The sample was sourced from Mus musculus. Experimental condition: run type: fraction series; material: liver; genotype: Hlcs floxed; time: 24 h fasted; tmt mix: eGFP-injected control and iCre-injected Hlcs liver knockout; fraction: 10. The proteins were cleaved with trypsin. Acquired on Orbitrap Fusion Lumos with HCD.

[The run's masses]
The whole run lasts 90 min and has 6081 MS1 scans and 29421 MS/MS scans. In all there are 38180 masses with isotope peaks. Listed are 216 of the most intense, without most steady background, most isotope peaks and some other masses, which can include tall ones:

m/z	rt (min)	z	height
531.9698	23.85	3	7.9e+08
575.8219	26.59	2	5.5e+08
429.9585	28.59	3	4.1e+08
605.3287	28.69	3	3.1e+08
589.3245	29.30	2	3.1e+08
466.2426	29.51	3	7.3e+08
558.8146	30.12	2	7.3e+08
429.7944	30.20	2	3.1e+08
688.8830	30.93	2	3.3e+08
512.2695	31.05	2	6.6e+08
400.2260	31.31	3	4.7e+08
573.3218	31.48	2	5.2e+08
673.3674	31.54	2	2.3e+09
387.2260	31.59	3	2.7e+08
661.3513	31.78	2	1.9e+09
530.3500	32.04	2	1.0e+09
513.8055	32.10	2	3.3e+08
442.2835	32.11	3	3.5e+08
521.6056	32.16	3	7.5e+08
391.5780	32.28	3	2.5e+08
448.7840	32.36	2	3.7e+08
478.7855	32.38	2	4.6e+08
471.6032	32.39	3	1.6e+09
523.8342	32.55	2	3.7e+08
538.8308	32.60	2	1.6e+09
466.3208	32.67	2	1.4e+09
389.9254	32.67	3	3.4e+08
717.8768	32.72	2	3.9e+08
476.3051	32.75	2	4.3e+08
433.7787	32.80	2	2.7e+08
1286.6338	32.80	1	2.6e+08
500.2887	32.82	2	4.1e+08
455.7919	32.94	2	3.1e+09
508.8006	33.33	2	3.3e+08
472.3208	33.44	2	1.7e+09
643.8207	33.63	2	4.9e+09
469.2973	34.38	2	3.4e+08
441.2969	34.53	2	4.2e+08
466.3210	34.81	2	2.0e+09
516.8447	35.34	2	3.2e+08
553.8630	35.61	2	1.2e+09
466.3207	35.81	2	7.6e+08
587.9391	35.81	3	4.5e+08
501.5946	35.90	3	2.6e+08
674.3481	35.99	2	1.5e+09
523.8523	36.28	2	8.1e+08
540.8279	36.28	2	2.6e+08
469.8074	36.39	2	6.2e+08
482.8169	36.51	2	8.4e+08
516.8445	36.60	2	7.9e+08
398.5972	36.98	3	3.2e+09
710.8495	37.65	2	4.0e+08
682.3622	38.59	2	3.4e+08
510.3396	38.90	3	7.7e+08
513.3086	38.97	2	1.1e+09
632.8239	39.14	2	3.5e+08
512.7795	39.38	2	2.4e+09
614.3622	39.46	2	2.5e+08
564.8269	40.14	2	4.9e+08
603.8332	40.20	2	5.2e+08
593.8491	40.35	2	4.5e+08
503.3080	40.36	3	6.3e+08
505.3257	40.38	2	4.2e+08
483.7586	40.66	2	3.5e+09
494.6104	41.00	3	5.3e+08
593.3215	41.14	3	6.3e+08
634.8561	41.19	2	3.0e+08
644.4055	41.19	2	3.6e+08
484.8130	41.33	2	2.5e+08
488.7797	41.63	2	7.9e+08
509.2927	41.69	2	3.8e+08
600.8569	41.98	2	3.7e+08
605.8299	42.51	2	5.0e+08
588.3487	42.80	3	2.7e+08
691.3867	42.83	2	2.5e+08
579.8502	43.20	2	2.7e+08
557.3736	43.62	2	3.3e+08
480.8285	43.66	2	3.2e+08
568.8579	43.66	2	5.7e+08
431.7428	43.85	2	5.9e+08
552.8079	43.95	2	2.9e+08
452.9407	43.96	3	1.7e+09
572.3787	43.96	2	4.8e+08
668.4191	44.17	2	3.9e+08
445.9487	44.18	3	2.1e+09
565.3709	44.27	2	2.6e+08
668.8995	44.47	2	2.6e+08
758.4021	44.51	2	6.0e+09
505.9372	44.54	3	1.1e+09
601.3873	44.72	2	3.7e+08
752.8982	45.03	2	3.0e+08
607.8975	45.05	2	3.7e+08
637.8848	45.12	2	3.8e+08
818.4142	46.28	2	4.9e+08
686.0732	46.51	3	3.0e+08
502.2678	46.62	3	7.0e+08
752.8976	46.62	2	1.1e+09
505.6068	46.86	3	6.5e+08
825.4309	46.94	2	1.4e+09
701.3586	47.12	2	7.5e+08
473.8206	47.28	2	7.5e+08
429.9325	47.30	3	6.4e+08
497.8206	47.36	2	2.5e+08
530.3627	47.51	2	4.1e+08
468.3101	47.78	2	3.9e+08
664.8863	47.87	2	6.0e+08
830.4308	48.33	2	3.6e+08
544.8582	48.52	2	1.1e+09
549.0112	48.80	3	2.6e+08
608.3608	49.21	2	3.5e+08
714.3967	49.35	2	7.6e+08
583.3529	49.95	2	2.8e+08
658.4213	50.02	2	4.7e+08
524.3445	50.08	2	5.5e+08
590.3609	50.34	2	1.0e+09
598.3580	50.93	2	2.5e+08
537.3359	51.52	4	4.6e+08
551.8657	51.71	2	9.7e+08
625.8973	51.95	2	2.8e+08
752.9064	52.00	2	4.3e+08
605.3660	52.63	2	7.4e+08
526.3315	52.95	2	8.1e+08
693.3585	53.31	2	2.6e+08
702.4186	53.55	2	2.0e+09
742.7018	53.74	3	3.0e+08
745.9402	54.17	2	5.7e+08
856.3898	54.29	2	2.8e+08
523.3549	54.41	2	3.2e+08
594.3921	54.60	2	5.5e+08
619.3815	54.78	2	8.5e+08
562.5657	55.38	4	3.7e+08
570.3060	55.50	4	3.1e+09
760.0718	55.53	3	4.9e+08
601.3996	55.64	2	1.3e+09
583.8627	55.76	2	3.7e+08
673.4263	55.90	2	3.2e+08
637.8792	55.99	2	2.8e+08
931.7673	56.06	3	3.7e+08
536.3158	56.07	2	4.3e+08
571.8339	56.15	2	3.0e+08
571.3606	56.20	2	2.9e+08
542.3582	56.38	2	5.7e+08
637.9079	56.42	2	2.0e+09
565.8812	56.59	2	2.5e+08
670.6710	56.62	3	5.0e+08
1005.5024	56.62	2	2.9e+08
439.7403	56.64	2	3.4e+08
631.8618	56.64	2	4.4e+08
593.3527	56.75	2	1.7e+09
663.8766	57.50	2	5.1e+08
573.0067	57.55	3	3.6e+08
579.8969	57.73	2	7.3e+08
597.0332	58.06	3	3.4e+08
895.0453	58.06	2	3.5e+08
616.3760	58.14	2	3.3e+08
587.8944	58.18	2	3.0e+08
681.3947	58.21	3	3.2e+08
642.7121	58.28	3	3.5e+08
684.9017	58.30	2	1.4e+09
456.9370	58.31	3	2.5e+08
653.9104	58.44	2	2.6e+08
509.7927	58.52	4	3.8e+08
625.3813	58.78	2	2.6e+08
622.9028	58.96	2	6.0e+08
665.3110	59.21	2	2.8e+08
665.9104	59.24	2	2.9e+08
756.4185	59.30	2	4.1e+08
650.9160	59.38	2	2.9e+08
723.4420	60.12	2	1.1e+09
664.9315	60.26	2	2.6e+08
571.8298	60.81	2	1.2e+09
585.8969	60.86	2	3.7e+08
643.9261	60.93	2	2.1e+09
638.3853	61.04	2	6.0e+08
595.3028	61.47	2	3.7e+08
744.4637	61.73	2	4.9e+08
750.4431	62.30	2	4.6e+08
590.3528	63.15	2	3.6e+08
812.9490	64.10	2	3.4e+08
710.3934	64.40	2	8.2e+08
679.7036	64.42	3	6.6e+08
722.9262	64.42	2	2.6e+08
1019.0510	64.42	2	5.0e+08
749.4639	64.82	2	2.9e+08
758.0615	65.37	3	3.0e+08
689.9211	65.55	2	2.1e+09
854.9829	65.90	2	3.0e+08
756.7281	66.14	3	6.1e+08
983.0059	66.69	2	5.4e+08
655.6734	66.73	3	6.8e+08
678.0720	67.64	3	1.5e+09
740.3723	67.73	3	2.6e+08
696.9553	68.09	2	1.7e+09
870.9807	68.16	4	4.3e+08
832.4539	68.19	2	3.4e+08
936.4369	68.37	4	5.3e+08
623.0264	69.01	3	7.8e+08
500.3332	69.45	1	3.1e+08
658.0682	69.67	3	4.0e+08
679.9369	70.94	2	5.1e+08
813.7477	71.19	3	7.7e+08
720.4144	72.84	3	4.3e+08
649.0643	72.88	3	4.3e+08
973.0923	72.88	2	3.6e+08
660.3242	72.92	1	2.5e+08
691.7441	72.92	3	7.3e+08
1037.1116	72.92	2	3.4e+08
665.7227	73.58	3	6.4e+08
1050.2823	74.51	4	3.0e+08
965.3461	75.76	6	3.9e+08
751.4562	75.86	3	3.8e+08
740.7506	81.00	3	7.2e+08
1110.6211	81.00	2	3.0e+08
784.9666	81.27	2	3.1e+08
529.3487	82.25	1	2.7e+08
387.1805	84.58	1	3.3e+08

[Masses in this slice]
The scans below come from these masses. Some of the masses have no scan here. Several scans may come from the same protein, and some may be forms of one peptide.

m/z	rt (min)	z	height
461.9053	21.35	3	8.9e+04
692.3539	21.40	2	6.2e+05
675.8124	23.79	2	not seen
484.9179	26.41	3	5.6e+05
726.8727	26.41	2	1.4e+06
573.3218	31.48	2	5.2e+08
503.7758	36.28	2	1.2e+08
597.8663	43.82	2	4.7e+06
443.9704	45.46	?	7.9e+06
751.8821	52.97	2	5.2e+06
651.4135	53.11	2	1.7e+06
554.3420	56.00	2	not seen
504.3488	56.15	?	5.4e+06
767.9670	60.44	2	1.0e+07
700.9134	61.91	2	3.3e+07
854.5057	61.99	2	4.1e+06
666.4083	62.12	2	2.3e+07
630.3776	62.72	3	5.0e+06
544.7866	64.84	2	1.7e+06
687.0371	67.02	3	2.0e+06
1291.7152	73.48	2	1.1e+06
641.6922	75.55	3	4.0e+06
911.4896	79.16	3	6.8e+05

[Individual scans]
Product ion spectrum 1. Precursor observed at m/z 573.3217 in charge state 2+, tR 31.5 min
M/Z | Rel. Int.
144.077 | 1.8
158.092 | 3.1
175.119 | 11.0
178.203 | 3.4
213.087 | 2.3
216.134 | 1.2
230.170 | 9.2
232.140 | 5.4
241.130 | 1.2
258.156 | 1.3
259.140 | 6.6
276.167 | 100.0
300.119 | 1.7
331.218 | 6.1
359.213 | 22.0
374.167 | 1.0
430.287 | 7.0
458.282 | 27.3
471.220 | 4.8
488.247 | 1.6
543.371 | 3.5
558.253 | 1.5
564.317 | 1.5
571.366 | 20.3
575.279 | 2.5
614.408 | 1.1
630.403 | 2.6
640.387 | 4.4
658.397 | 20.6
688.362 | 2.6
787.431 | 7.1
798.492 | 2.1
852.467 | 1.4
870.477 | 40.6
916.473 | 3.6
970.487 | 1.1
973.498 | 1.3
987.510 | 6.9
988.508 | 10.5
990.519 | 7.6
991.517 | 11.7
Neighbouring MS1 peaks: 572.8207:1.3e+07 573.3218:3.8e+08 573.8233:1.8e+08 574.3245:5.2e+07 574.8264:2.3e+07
Interpretation: (+229.16)-EVISPDTR - 99%
Annotation: y1-NH3 158.092, y1 175.119, internal PD 213.087, whole tag 230.170, y2-H2O 258.156, y2-NH3 259.140, y2 276.167, internal SPD 300.119, a1 331.218, b1 359.213, y3-NH3 374.167, a2 430.287, b2 458.282, y4-NH3 471.220, y4 488.247, a3 543.371, y5-NH3 558.253, precursor-H2O++ 564.317, b3 571.366, y5 575.279, a4 630.403, b4-H2O 640.387, b4 658.397, y6 688.362, y7 787.431, b6-H2O 852.467, b6 870.477

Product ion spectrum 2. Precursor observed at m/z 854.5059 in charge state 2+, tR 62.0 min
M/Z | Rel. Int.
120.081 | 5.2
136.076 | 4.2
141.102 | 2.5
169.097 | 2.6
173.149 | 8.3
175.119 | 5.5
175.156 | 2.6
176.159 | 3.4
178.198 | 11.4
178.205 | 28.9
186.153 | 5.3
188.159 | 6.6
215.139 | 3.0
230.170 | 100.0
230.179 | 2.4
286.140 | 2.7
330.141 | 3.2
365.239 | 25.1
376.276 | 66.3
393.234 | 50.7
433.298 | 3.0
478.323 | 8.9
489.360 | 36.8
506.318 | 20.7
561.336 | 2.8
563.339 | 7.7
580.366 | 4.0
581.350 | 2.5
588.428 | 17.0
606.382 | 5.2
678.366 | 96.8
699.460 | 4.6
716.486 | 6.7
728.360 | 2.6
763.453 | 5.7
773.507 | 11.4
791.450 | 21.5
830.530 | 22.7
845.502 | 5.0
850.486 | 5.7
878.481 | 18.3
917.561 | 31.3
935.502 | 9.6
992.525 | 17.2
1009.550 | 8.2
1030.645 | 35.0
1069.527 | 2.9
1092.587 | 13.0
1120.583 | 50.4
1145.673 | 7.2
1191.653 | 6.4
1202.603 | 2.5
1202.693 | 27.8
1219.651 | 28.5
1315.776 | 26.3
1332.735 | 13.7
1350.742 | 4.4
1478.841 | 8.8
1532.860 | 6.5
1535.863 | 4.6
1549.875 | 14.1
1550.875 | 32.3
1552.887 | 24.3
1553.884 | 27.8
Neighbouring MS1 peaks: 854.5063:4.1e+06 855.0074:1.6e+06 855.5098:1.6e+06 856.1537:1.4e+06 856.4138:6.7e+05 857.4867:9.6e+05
Interpretation: (+229.16)-YLGDLSGGQVLK(+229.16) - 99%
Annotation: immonium Y 136.076, whole tag 230.170, internal LGD 286.140, internal SGGQ 330.141, a1 365.239, y1 376.276, b1 393.234, a2 478.323, y2 489.360, b2 506.318, b3 563.339, y3 588.428, b4 678.366, y4-NH3 699.460, y4 716.486, a5 763.453, y5 773.507, b5 791.450, y6 830.530, precursor-H2O++ 845.502, a6 850.486, b6 878.481, y7 917.561, b7 935.502, b8 992.525, y8 1030.645, a9 1092.587, b9 1120.583, y9 1145.673, a10 1191.653, y10 1202.693, b10 1219.651, y11 1315.776, b11 1332.735

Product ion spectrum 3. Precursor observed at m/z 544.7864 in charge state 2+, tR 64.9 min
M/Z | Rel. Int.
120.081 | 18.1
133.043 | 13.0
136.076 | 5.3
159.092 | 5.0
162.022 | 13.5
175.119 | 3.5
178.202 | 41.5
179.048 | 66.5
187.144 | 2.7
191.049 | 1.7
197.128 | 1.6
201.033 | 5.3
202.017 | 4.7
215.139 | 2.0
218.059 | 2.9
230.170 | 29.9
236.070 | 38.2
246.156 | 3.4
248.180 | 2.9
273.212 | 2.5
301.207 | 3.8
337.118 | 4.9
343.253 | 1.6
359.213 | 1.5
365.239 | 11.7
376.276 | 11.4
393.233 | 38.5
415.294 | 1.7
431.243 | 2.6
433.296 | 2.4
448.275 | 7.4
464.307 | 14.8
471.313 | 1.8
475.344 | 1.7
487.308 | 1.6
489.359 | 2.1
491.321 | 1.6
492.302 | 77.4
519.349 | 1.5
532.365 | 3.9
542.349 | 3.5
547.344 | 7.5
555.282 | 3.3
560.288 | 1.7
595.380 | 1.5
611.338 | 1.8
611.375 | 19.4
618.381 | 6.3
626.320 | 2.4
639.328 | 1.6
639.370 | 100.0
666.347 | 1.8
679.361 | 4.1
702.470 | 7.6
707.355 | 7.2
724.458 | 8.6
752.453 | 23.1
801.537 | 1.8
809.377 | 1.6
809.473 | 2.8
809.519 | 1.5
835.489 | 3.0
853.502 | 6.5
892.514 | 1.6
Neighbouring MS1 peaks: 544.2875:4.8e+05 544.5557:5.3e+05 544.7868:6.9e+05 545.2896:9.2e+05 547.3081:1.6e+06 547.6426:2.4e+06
Interpretation: (+229.16)-YVFITGC(+57.02) - 99%
Annotation: immonium F 120.081, immonium C(cam) 133.043, immonium Y 136.076, y1 179.048, internal IT-CO 187.144, internal IT-H2O 197.128, internal IT 215.139, y2-H2O 218.059, whole tag 230.170, y2 236.070, y3 337.118, a1 365.239, b1 393.233, a2 464.307, b2 492.302, a3 611.375, b3 639.370, a4 724.458, b4 752.453, b5-H2O 835.489, b5 853.502, b6-H2O 892.514

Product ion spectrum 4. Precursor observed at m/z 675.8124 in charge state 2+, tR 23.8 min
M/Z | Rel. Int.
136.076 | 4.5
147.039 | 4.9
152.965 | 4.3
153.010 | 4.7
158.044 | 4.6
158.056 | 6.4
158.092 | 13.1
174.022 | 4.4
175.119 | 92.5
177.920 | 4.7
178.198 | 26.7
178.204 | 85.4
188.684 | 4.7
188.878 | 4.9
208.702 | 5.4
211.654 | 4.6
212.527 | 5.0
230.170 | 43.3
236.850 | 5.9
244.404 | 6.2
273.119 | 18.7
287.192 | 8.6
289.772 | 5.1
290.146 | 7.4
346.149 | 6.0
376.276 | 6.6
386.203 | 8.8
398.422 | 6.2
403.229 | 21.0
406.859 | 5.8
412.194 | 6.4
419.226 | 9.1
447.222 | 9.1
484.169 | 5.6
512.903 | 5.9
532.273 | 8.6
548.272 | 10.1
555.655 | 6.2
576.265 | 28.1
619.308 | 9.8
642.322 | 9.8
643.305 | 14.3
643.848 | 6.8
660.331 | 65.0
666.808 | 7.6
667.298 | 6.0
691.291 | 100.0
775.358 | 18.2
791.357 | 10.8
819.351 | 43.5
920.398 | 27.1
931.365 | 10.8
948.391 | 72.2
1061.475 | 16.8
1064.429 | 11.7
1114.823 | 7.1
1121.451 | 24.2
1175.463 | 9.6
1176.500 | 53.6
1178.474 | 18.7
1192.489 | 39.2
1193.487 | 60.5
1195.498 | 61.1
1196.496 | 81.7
Interpretation: (+229.16)-GC(+57.02)EDQELDR - 99%
Annotation: y1-NH3 158.092, y1 175.119, whole tag 230.170, y2-NH3 273.119, b1 287.192, y2 290.146, y3-NH3 386.203, y3 403.229, a2 419.226, b2 447.222, y4 532.273, a3 548.272, b3 576.265, y5-H2O 642.322, y5-NH3 643.305, y5 660.331, precursor-H2O++ 666.808, precursor-NH3++ 667.298, b4 691.291, y6 775.358, a5 791.357, b5 819.351, a6 920.398, b6-NH3 931.365, b6 948.391, b7 1061.475, y8 1064.429, b8 1176.500

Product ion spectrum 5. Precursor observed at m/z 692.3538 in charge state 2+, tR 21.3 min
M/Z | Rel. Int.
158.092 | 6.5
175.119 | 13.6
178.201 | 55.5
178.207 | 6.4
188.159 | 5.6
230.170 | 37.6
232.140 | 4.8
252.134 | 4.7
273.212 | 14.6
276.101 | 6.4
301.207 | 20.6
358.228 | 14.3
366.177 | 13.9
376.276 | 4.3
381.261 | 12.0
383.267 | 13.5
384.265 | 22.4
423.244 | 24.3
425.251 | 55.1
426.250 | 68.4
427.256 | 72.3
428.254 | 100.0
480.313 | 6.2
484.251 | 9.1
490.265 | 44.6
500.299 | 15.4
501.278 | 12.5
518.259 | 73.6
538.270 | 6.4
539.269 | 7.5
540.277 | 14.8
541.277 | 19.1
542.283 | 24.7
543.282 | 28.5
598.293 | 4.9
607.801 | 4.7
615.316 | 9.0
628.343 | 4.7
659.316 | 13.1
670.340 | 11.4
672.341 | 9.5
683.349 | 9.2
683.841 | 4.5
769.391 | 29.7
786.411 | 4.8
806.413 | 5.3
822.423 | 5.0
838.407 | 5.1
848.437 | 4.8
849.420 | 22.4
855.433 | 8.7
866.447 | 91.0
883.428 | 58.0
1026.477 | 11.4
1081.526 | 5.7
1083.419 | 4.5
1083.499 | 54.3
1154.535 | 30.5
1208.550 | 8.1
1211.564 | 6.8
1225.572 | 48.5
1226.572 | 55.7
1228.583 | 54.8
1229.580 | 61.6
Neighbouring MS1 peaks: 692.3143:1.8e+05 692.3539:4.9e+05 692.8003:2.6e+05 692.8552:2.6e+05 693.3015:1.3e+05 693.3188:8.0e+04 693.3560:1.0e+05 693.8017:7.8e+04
Interpretation: (+229.16)-AGC(+57.02)PPGNPTAGR - 99%
Annotation: y1-NH3 158.092, y1 175.119, whole tag 230.170, y2 232.140, internal PPG 252.134, a1 273.212, b1 301.207, b2 358.228, internal PPGN 366.177, y5-NH3 484.251, a3 490.265, y5 501.278, b3 518.259, y6-NH3 598.293, b4 615.316, y7 672.341, precursor-H2O++ 683.349, precursor-NH3++ 683.841, b6 769.391, y9-H2O 848.437, y9-NH3 849.420, a7 855.433, y9 866.447, b7 883.428, y10 1026.477, b9 1081.526, y11 1083.499

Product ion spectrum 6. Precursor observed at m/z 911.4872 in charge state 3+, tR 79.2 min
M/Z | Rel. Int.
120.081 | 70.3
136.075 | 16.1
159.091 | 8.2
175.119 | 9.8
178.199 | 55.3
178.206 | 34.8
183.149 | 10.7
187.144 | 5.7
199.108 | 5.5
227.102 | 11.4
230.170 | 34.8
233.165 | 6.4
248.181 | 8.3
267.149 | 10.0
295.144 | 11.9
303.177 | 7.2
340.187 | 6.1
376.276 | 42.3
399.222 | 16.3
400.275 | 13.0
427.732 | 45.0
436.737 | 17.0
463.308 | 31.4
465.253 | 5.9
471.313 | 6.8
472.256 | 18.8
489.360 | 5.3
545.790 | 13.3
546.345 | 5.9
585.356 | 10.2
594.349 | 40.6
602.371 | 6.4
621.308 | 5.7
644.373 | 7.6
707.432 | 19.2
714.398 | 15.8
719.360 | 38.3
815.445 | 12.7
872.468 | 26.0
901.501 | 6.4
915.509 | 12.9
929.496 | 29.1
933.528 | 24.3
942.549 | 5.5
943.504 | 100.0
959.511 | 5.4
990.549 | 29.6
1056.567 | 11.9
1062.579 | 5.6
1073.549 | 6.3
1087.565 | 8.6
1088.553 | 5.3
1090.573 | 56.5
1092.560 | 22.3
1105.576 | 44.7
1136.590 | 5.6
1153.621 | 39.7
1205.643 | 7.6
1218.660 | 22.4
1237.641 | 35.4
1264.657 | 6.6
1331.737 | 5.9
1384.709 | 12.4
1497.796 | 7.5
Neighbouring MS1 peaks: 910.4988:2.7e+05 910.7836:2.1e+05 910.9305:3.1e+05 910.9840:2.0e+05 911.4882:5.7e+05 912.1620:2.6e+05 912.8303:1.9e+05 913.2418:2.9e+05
Interpretation: (+229.16)-TDLC(+57.02)PIYIFVQPPSLDVLEQR - 99%
Annotation: immonium F 120.081, immonium Y 136.075, y1 175.119, whole tag 230.170, y2 303.177, internal FVQP 472.256, y5 644.373, b4 719.360, a6 901.501, b6 929.496, y8 959.511, y9 1056.567, y18++ 1087.565, b7 1092.560, y10-NH3 1136.590, y10 1153.621, b8 1205.643, y11-NH3 1264.657

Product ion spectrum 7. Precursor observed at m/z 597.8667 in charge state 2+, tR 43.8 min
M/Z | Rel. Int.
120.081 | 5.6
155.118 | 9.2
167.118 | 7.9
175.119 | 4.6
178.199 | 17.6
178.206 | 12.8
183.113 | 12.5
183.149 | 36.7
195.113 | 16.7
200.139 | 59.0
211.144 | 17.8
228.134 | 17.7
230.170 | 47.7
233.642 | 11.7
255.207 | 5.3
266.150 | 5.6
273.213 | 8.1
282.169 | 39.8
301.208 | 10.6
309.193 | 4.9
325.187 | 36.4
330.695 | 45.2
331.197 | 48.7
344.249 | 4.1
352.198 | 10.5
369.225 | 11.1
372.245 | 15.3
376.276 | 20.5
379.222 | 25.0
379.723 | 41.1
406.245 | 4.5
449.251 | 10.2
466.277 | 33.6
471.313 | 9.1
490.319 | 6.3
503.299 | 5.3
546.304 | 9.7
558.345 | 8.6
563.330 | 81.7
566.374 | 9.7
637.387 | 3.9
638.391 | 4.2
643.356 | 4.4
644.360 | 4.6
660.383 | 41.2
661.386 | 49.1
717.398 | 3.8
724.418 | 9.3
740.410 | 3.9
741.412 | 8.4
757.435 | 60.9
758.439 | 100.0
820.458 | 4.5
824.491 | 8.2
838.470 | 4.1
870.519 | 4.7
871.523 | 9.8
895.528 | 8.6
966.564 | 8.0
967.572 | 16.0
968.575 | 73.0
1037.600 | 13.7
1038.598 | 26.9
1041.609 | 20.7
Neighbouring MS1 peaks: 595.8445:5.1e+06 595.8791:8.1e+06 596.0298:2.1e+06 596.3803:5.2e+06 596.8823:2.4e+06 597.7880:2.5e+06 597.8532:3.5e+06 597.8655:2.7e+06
Interpretation: (+229.16)-AAVSFNK(+229.16) - 90%
Annotation: immonium F 120.081, whole tag 230.170, a1 273.213, b1 301.208, a2 344.249, b2 372.245, y1 376.276, b3 471.313, y2 490.319, b4 558.345, y3 637.387, y4 724.418

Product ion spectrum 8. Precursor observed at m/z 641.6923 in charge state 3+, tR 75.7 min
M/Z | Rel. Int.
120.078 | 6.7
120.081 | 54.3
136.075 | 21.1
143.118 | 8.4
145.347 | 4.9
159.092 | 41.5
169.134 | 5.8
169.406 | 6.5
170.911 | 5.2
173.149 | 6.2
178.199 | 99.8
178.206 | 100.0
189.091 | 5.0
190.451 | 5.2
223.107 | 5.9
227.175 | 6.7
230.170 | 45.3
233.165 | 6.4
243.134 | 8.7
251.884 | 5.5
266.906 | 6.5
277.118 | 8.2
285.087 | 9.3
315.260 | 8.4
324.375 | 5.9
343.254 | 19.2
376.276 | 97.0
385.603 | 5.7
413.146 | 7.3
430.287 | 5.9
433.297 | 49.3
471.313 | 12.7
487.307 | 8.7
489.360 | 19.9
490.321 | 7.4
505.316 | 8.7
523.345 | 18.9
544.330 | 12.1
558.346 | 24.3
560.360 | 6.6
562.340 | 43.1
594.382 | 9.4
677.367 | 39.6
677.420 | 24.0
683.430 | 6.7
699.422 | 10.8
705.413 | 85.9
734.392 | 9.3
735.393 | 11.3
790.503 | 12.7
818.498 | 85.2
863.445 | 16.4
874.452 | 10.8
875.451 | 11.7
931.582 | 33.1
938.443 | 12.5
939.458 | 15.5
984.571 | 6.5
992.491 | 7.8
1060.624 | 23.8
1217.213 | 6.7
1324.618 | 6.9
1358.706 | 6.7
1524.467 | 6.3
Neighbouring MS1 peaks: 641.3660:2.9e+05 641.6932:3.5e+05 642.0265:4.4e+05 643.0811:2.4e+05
Interpretation: (+229.16)-IQSFILEWDEGK(+229.16) - 99%
Annotation: immonium F 120.081, immonium W 159.092, internal IL 227.175, whole tag 230.170, internal LE 243.134, a1 315.260, b1 343.254, y1 376.276, y2 433.297, b2 471.313, y3-H2O 544.330, b3 558.346, y3 562.340, y4 677.367, a4 677.420, b4 705.413, a5 790.503, b5 818.498, y5 863.445, b6 931.582, y6 992.491, b7 1060.624

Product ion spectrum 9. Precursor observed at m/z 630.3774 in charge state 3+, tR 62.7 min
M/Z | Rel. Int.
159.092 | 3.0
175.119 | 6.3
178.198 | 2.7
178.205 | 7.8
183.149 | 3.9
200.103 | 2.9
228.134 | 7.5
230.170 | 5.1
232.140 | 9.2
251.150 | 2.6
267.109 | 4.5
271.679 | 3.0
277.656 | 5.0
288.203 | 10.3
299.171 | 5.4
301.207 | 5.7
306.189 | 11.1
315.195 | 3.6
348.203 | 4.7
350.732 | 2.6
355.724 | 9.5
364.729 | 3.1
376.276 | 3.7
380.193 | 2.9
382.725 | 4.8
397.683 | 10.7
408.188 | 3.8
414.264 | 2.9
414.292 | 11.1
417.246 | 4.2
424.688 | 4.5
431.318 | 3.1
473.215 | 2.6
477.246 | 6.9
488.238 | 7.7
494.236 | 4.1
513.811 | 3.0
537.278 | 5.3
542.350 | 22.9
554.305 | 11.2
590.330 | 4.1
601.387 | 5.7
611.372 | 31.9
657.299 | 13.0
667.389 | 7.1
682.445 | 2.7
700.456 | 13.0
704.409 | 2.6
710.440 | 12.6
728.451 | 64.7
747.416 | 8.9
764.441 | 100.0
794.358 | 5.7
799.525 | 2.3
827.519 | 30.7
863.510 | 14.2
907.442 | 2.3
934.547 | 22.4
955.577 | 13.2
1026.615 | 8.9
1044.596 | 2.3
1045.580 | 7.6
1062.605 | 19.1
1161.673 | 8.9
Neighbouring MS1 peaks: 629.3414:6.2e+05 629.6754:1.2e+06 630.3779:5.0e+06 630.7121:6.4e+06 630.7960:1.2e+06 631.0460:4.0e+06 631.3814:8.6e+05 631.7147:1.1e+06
Interpretation: (+229.16)-ALQSVVQAVPLHELR - 99%
Annotation: y1 175.119, internal QA 200.103, internal VQ 228.134, whole tag 230.170, internal LH 251.150, internal HE 267.109, y4++ 277.656, y2 288.203, internal VQA 299.171, b1 301.207, internal PLH 348.203, internal LHE 380.193, y6++ 382.725, b2 414.292, y3 417.246, internal PLHE 477.246, y4-NH3 537.278, b3 542.350, y4 554.305, internal PLHEL 590.330, b4-H2O 611.372, y5 667.389, a5 700.456, b5-H2O 710.440, b5 728.451, y6-NH3 747.416, y6 764.441, a6 799.525, b6 827.519, y7 863.510, y8 934.547, b7 955.577, b8 1026.615, y9-H2O 1044.596, y9-NH3 1045.580, y9 1062.605, y10 1161.673

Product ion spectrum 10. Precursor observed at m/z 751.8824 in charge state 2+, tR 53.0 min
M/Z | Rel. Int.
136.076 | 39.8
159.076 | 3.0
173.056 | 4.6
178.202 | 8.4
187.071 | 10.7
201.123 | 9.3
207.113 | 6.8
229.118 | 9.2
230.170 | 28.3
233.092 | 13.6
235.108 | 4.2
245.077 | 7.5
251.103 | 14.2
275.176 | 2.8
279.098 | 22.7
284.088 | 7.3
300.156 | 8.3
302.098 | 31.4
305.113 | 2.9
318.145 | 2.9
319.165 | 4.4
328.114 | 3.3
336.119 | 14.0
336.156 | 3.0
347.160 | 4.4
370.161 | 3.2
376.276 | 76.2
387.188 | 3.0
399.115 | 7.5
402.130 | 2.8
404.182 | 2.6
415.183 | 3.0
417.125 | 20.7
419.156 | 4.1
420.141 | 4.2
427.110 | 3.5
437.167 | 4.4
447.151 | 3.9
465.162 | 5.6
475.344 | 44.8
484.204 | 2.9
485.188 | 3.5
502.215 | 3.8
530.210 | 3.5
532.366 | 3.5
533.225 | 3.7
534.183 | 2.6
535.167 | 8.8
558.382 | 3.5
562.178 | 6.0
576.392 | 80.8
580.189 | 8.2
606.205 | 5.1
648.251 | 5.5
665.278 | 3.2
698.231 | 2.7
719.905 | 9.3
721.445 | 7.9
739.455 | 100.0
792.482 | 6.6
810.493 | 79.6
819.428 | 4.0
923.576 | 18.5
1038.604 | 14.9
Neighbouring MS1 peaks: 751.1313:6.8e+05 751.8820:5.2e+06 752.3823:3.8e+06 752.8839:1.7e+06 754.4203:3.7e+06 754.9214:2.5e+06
Interpretation: YDGEDLAYTVK(+229.16) - 99%
Annotation: immonium Y 136.076, internal GE-CO 159.076, internal DG 173.056, internal GE 187.071, internal TV 201.123, internal AY-CO 207.113, internal DL 229.118, whole tag 230.170, internal AY 235.108, internal ED 245.077, a2 251.103, b2 279.098, internal DGE-H2O 284.088, internal DLA 300.156, internal DGE 302.098, internal AYT-H2O 318.145, b3 336.119, internal AYT 336.156, y1 376.276, internal GEDL 415.183, internal DGED 417.125, a4 437.167, b4-H2O 447.151, b4 465.162, y2 475.344, y3-H2O 558.382, b5-H2O 562.178, y3 576.392, b5 580.189, y4-H2O 721.445, y4 739.455, y5-H2O 792.482, y5 810.493, y6 923.576, y7 1038.604

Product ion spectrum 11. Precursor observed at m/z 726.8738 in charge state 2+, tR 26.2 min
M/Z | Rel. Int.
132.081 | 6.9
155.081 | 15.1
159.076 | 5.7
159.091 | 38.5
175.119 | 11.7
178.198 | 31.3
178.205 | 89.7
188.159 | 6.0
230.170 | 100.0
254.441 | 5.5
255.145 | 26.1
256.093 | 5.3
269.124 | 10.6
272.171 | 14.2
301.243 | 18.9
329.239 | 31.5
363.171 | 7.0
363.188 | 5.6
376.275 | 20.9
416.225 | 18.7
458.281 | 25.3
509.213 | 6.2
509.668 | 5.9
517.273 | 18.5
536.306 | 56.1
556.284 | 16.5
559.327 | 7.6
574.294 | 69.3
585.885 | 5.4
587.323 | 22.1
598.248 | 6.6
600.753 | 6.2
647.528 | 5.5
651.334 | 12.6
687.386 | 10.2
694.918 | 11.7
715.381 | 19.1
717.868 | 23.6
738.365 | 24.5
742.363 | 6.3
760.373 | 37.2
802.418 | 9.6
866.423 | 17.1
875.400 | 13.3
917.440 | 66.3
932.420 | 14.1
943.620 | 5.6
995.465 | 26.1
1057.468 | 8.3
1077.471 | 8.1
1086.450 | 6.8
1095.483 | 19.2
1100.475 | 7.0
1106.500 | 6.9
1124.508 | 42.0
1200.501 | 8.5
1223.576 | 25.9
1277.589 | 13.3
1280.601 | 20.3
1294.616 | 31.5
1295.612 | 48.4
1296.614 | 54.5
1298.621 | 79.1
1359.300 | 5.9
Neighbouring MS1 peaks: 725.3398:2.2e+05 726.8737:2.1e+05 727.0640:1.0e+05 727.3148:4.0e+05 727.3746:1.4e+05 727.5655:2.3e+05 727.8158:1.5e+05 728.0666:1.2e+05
Interpretation: (+229.16)-VEEQSDC(+57.02)K(+229.16) - 99%
Annotation: whole tag 230.170, a1 301.243, b1 329.239, y1 376.275, b2 458.281, y2 536.306, a3 559.327, b3 587.323, y3 651.334, a4 687.386, b4 715.381, precursor-H2O++ 717.868, y4 738.365, b5 802.418, y5 866.423, b6 917.440, y6 995.465, b7 1077.471, y7-H2O 1106.500, y7 1124.508

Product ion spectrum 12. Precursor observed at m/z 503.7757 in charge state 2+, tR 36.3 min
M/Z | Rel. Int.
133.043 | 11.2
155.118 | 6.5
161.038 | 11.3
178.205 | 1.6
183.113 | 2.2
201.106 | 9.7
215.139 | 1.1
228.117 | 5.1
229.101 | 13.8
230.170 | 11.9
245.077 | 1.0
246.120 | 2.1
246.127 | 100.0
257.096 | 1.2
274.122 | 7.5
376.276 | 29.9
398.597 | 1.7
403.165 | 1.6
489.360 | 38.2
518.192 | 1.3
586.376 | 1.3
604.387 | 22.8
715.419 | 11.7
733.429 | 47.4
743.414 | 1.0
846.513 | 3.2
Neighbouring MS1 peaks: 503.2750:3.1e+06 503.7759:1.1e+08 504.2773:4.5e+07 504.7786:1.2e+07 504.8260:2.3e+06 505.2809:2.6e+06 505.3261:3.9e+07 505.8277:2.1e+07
Interpretation: (+42.01)-MATGDLK(+229.16) - 55%
Annotation: whole tag 230.170, y1 376.276, b4 403.165, y2 489.360, b5 518.192, y3-H2O 586.376, y3 604.387

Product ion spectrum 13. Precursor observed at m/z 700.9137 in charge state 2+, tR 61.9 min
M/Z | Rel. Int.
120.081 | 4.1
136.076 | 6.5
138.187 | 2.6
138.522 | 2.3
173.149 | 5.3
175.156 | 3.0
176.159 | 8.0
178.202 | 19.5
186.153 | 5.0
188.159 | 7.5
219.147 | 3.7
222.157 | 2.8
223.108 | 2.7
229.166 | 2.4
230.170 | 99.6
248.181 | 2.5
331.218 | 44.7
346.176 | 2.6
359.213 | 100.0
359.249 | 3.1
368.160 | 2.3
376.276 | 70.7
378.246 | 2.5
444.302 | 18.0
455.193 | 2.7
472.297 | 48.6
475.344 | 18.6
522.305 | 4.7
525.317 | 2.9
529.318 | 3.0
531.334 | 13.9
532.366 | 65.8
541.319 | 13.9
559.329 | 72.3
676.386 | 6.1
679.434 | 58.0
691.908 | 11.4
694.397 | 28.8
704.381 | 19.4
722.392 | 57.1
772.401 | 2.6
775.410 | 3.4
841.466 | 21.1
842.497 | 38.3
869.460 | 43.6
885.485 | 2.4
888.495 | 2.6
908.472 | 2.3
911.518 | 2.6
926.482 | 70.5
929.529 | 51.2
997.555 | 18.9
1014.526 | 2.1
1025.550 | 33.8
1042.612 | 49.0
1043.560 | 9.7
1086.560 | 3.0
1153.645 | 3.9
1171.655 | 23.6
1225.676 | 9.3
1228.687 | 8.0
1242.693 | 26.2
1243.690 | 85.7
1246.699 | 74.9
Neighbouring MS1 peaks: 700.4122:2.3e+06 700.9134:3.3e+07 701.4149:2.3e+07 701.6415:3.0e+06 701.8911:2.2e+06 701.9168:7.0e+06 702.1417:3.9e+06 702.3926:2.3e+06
Interpretation: (+229.16)-EISYFGVK(+229.16) - 50%; (+229.16)-ELSYFGVK(+229.16) - 50%
Annotation for the leading candidate: immonium F 120.081, immonium Y 136.076, whole tag 230.170, a1 331.218, b1 359.213, y1-NH3 359.249, internal YFG 368.160, y1 376.276, a2 444.302, internal SYFG 455.193, b2 472.297, y2 475.344, a3 531.334, y3 532.366, b3-H2O 541.319, b3 559.329, y4 679.434, precursor-H2O++ 691.908, a4 694.397, b4-H2O 704.381, b4 722.392, a5 841.466, y5 842.497, b5 869.460, b6-H2O 908.472, y6-H2O 911.518, b6 926.482, y6 929.529, a7 997.555, b7 1025.550, y7 1042.612

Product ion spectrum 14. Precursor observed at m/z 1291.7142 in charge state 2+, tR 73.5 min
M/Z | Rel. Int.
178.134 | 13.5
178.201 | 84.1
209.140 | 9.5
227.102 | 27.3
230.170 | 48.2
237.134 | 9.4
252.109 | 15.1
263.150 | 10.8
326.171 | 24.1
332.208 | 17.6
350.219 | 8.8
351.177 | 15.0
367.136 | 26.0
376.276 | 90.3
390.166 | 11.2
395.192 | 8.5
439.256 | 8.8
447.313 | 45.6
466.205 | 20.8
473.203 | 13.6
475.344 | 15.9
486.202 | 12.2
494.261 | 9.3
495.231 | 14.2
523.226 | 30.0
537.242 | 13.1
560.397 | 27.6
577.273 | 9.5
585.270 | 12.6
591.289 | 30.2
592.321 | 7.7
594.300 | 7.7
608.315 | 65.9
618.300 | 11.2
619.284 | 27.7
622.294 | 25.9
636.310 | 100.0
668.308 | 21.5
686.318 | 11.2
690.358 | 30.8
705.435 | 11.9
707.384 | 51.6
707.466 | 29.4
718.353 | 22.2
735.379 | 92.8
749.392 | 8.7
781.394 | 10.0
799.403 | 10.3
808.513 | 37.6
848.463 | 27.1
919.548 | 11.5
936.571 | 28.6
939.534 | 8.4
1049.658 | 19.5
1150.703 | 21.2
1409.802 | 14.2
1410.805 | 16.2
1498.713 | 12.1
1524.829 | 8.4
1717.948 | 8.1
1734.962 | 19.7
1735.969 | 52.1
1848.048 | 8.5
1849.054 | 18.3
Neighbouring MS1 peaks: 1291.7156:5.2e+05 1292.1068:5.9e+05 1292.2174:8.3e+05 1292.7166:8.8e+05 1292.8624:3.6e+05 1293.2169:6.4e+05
Interpretation: none found

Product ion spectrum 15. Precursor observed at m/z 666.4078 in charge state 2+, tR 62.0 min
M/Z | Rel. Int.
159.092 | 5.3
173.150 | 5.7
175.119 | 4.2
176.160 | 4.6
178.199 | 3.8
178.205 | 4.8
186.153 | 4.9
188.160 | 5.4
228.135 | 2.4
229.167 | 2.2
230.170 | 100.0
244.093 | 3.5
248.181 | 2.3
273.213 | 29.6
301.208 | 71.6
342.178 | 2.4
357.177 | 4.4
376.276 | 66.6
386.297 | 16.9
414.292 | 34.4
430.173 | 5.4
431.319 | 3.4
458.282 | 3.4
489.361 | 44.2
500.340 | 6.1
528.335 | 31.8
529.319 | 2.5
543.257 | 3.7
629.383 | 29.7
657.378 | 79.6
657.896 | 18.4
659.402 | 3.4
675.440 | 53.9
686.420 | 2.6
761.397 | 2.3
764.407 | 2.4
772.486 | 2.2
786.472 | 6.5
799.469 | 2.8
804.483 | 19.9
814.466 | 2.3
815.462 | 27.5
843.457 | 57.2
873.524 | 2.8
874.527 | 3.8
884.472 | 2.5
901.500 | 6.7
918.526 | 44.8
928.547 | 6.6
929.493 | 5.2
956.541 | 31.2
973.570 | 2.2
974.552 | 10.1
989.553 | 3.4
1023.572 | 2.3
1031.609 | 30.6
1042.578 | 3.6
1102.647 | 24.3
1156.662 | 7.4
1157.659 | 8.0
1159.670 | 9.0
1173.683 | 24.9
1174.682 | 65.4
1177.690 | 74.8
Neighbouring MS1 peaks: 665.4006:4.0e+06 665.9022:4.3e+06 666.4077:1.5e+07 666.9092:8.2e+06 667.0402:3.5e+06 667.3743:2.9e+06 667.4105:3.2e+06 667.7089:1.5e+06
Interpretation: (+229.16)-AINEWLK(+229.16) - 99%
Annotation: immonium W 159.092, internal IN 228.135, whole tag 230.170, internal NE 244.093, a1 273.213, b1 301.208, internal INE 357.177, y1 376.276, a2 386.297, b2 414.292, internal NEW 430.173, y2 489.361, a3 500.340, b3 528.335, internal INEW 543.257, a4 629.383, b4 657.378, precursor-NH3++ 657.896, y3 675.440, y4-H2O 786.472, y4 804.483, a5 815.462, b5 843.457, y5-NH3 901.500, y5 918.526, a6 928.547, b6 956.541, y6 1031.609

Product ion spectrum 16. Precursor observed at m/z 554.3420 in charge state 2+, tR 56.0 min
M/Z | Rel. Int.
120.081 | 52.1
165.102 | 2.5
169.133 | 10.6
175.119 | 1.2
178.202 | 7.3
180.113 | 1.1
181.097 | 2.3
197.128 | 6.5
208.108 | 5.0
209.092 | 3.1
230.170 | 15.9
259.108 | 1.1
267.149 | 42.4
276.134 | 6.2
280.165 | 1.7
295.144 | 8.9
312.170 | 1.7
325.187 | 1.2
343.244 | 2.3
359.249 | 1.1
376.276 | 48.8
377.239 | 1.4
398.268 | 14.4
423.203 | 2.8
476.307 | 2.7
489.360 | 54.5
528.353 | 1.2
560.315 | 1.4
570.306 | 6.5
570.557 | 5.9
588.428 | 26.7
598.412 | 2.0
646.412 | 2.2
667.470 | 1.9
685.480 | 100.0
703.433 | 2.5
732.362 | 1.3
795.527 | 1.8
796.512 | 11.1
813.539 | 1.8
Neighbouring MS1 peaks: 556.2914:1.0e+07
Interpretation: FQFIVPK(+229.16) - 50%
Annotation: immonium F 120.081, internal VP-CO 169.133, internal VP 197.128, whole tag 230.170, b2-NH3 259.108, b2 276.134, y4++ 343.244, y1-NH3 359.249, y1 376.276, b3 423.203, y4-H2O 667.470, y4 685.480

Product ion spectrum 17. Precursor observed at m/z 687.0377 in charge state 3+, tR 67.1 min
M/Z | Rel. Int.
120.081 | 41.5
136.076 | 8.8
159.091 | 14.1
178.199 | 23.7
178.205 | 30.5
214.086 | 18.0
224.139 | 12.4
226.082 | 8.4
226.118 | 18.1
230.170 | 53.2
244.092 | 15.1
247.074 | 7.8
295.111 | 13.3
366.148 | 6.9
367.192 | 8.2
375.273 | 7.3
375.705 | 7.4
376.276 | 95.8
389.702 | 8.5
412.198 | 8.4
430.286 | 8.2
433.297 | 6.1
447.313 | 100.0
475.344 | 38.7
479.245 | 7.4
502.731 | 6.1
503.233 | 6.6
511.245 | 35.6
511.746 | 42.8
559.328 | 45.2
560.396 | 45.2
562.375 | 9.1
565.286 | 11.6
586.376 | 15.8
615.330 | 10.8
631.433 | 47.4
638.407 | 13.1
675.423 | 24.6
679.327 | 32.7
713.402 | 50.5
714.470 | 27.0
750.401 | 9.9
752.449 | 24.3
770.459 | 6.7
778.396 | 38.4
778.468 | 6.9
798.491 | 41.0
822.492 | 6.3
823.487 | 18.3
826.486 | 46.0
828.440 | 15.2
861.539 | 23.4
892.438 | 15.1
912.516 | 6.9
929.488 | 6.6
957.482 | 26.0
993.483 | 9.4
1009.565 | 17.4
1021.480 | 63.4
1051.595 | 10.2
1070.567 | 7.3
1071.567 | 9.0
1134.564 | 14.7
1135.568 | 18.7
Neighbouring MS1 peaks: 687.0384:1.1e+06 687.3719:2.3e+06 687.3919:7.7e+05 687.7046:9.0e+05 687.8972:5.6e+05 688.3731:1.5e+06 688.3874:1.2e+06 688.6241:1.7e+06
Interpretation: (+229.16)-TSM(+15.99)NVNEIFM(+15.99)AIAK(+229.16) - 99%
Annotation: immonium F 120.081, whole tag 230.170, internal FM(+15.99)A 366.148, y1 376.276, y2-NH3 430.286, y2 447.313, y3 560.396, b3 565.286, b4-CH4SO 615.330, y4 631.433, b4 679.327, y5-CH4SO 714.470, a5 750.401, b5 778.396, y5 778.468, b6-CH4SO 828.440, y6-CH4SO 861.539, b6 892.438, b7-CH4SO 957.482, a7 993.483, b7 1021.480, b8-CH4SO 1070.567, b8-CH4SO isotope 1071.567, b8 1134.564, b8 isotope 1135.568

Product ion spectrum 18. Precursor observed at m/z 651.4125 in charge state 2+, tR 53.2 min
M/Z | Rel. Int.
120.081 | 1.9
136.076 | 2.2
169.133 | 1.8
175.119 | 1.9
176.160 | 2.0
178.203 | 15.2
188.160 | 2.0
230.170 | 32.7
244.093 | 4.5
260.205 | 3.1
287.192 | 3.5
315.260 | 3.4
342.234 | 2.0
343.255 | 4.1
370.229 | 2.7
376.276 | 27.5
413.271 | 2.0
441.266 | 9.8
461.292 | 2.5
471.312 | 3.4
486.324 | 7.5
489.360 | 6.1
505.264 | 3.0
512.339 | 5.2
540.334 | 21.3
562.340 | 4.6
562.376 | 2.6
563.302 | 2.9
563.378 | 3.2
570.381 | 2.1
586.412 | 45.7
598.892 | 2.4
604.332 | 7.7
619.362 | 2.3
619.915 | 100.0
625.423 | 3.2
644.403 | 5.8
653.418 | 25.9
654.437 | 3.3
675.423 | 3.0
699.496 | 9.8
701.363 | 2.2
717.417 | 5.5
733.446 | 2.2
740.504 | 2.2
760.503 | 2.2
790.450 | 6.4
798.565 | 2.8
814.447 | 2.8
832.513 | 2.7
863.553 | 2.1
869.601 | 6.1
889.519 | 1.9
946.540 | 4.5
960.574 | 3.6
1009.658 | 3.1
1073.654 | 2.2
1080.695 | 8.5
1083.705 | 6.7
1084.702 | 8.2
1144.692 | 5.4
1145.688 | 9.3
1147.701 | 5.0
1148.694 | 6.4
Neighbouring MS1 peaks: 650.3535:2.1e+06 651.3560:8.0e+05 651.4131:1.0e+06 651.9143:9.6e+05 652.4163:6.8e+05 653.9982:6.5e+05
Interpretation: (+229.16)-IQVLNEK(+229.16) - 40%
Annotation: whole tag 230.170, a1 315.260, b1 343.255, y1 376.276, b2 471.312, b3 570.381, y3 619.362
Probable co-eluting peptide: (+229.16)-GM(+15.99)AVIPLK(+229.16), 2+, precursor 651.91. Ions: y2 489.360, b3 505.264, y3 586.412, b4 604.332, y4 699.496, b5 717.417, y5 798.565, y6 869.601

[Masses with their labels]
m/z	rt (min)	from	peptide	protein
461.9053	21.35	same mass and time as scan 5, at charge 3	(+229.16)-AGC(+57.02)PPGNPTAGR	Wars1
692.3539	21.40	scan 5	(+229.16)-AGC(+57.02)PPGNPTAGR	Wars1
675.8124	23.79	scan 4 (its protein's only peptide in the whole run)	(+229.16)-GC(+57.02)EDQELDR	Mrnip (rests on one peptide)
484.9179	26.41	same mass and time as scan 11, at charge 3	(+229.16)-VEEQSDC(+57.02)K(+229.16)	Abhd18
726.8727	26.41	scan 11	(+229.16)-VEEQSDC(+57.02)K(+229.16)	Abhd18
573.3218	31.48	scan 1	(+229.16)-EVISPDTR	Cyb5r3
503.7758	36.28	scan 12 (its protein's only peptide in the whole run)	(+42.01)-MATGDLK(+229.16) (uncertain)	Cep44, if the peptide is right (rests on one peptide)
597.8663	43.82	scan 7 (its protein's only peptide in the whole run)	(+229.16)-AAVSFNK(+229.16)	Fkbp15 (rests on one peptide)
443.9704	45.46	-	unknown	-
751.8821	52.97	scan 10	YDGEDLAYTVK(+229.16)	Fndc3a
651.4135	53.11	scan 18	(+229.16)-IQVLNEK(+229.16) (only a guess)	Spta1, if the peptide is right
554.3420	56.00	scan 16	FQFIVPK(+229.16) (only a guess)	Abhd18, if the peptide is right
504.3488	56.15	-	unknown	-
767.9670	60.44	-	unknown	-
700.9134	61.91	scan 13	(+229.16)-EISYFGVK(+229.16) (I or L uncertain)	Rdh7 (or a close relative)
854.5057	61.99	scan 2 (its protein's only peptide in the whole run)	(+229.16)-YLGDLSGGQVLK(+229.16)	Hmox1 (rests on one peptide)
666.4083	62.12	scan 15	(+229.16)-AINEWLK(+229.16)	Rdh7
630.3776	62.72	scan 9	(+229.16)-ALQSVVQAVPLHELR	Psmd5
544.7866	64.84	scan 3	(+229.16)-YVFITGC(+57.02)	Rdh7 (or a close relative)
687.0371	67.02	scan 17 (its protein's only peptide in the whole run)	(+229.16)-TSM(+15.99)NVNEIFM(+15.99)AIAK(+229.16)	Rab5a (rests on one peptide)
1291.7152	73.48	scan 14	unknown	-
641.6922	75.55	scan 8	(+229.16)-IQSFILEWDEGK(+229.16)	Fndc3a
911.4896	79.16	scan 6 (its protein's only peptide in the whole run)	(+229.16)-TDLC(+57.02)PIYIFVQPPSLDVLEQR	Guk1 (rests on one peptide)

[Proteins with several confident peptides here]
- Scans 3, 13 and 15: 3 peptides of Retinol dehydrogenase 7 (Rdh7, O88451). These scans cover residues 31-37, 119-125 and 192-199 of its 316 residues. 2 of the peptides could also come from a close relative.
- Scans 8 and 10: 2 peptides of Fibronectin type-III domain-containing protein 3A (Fndc3a, Q8BX90). These scans cover residues 401-412 and 518-528 of its 1198 residues.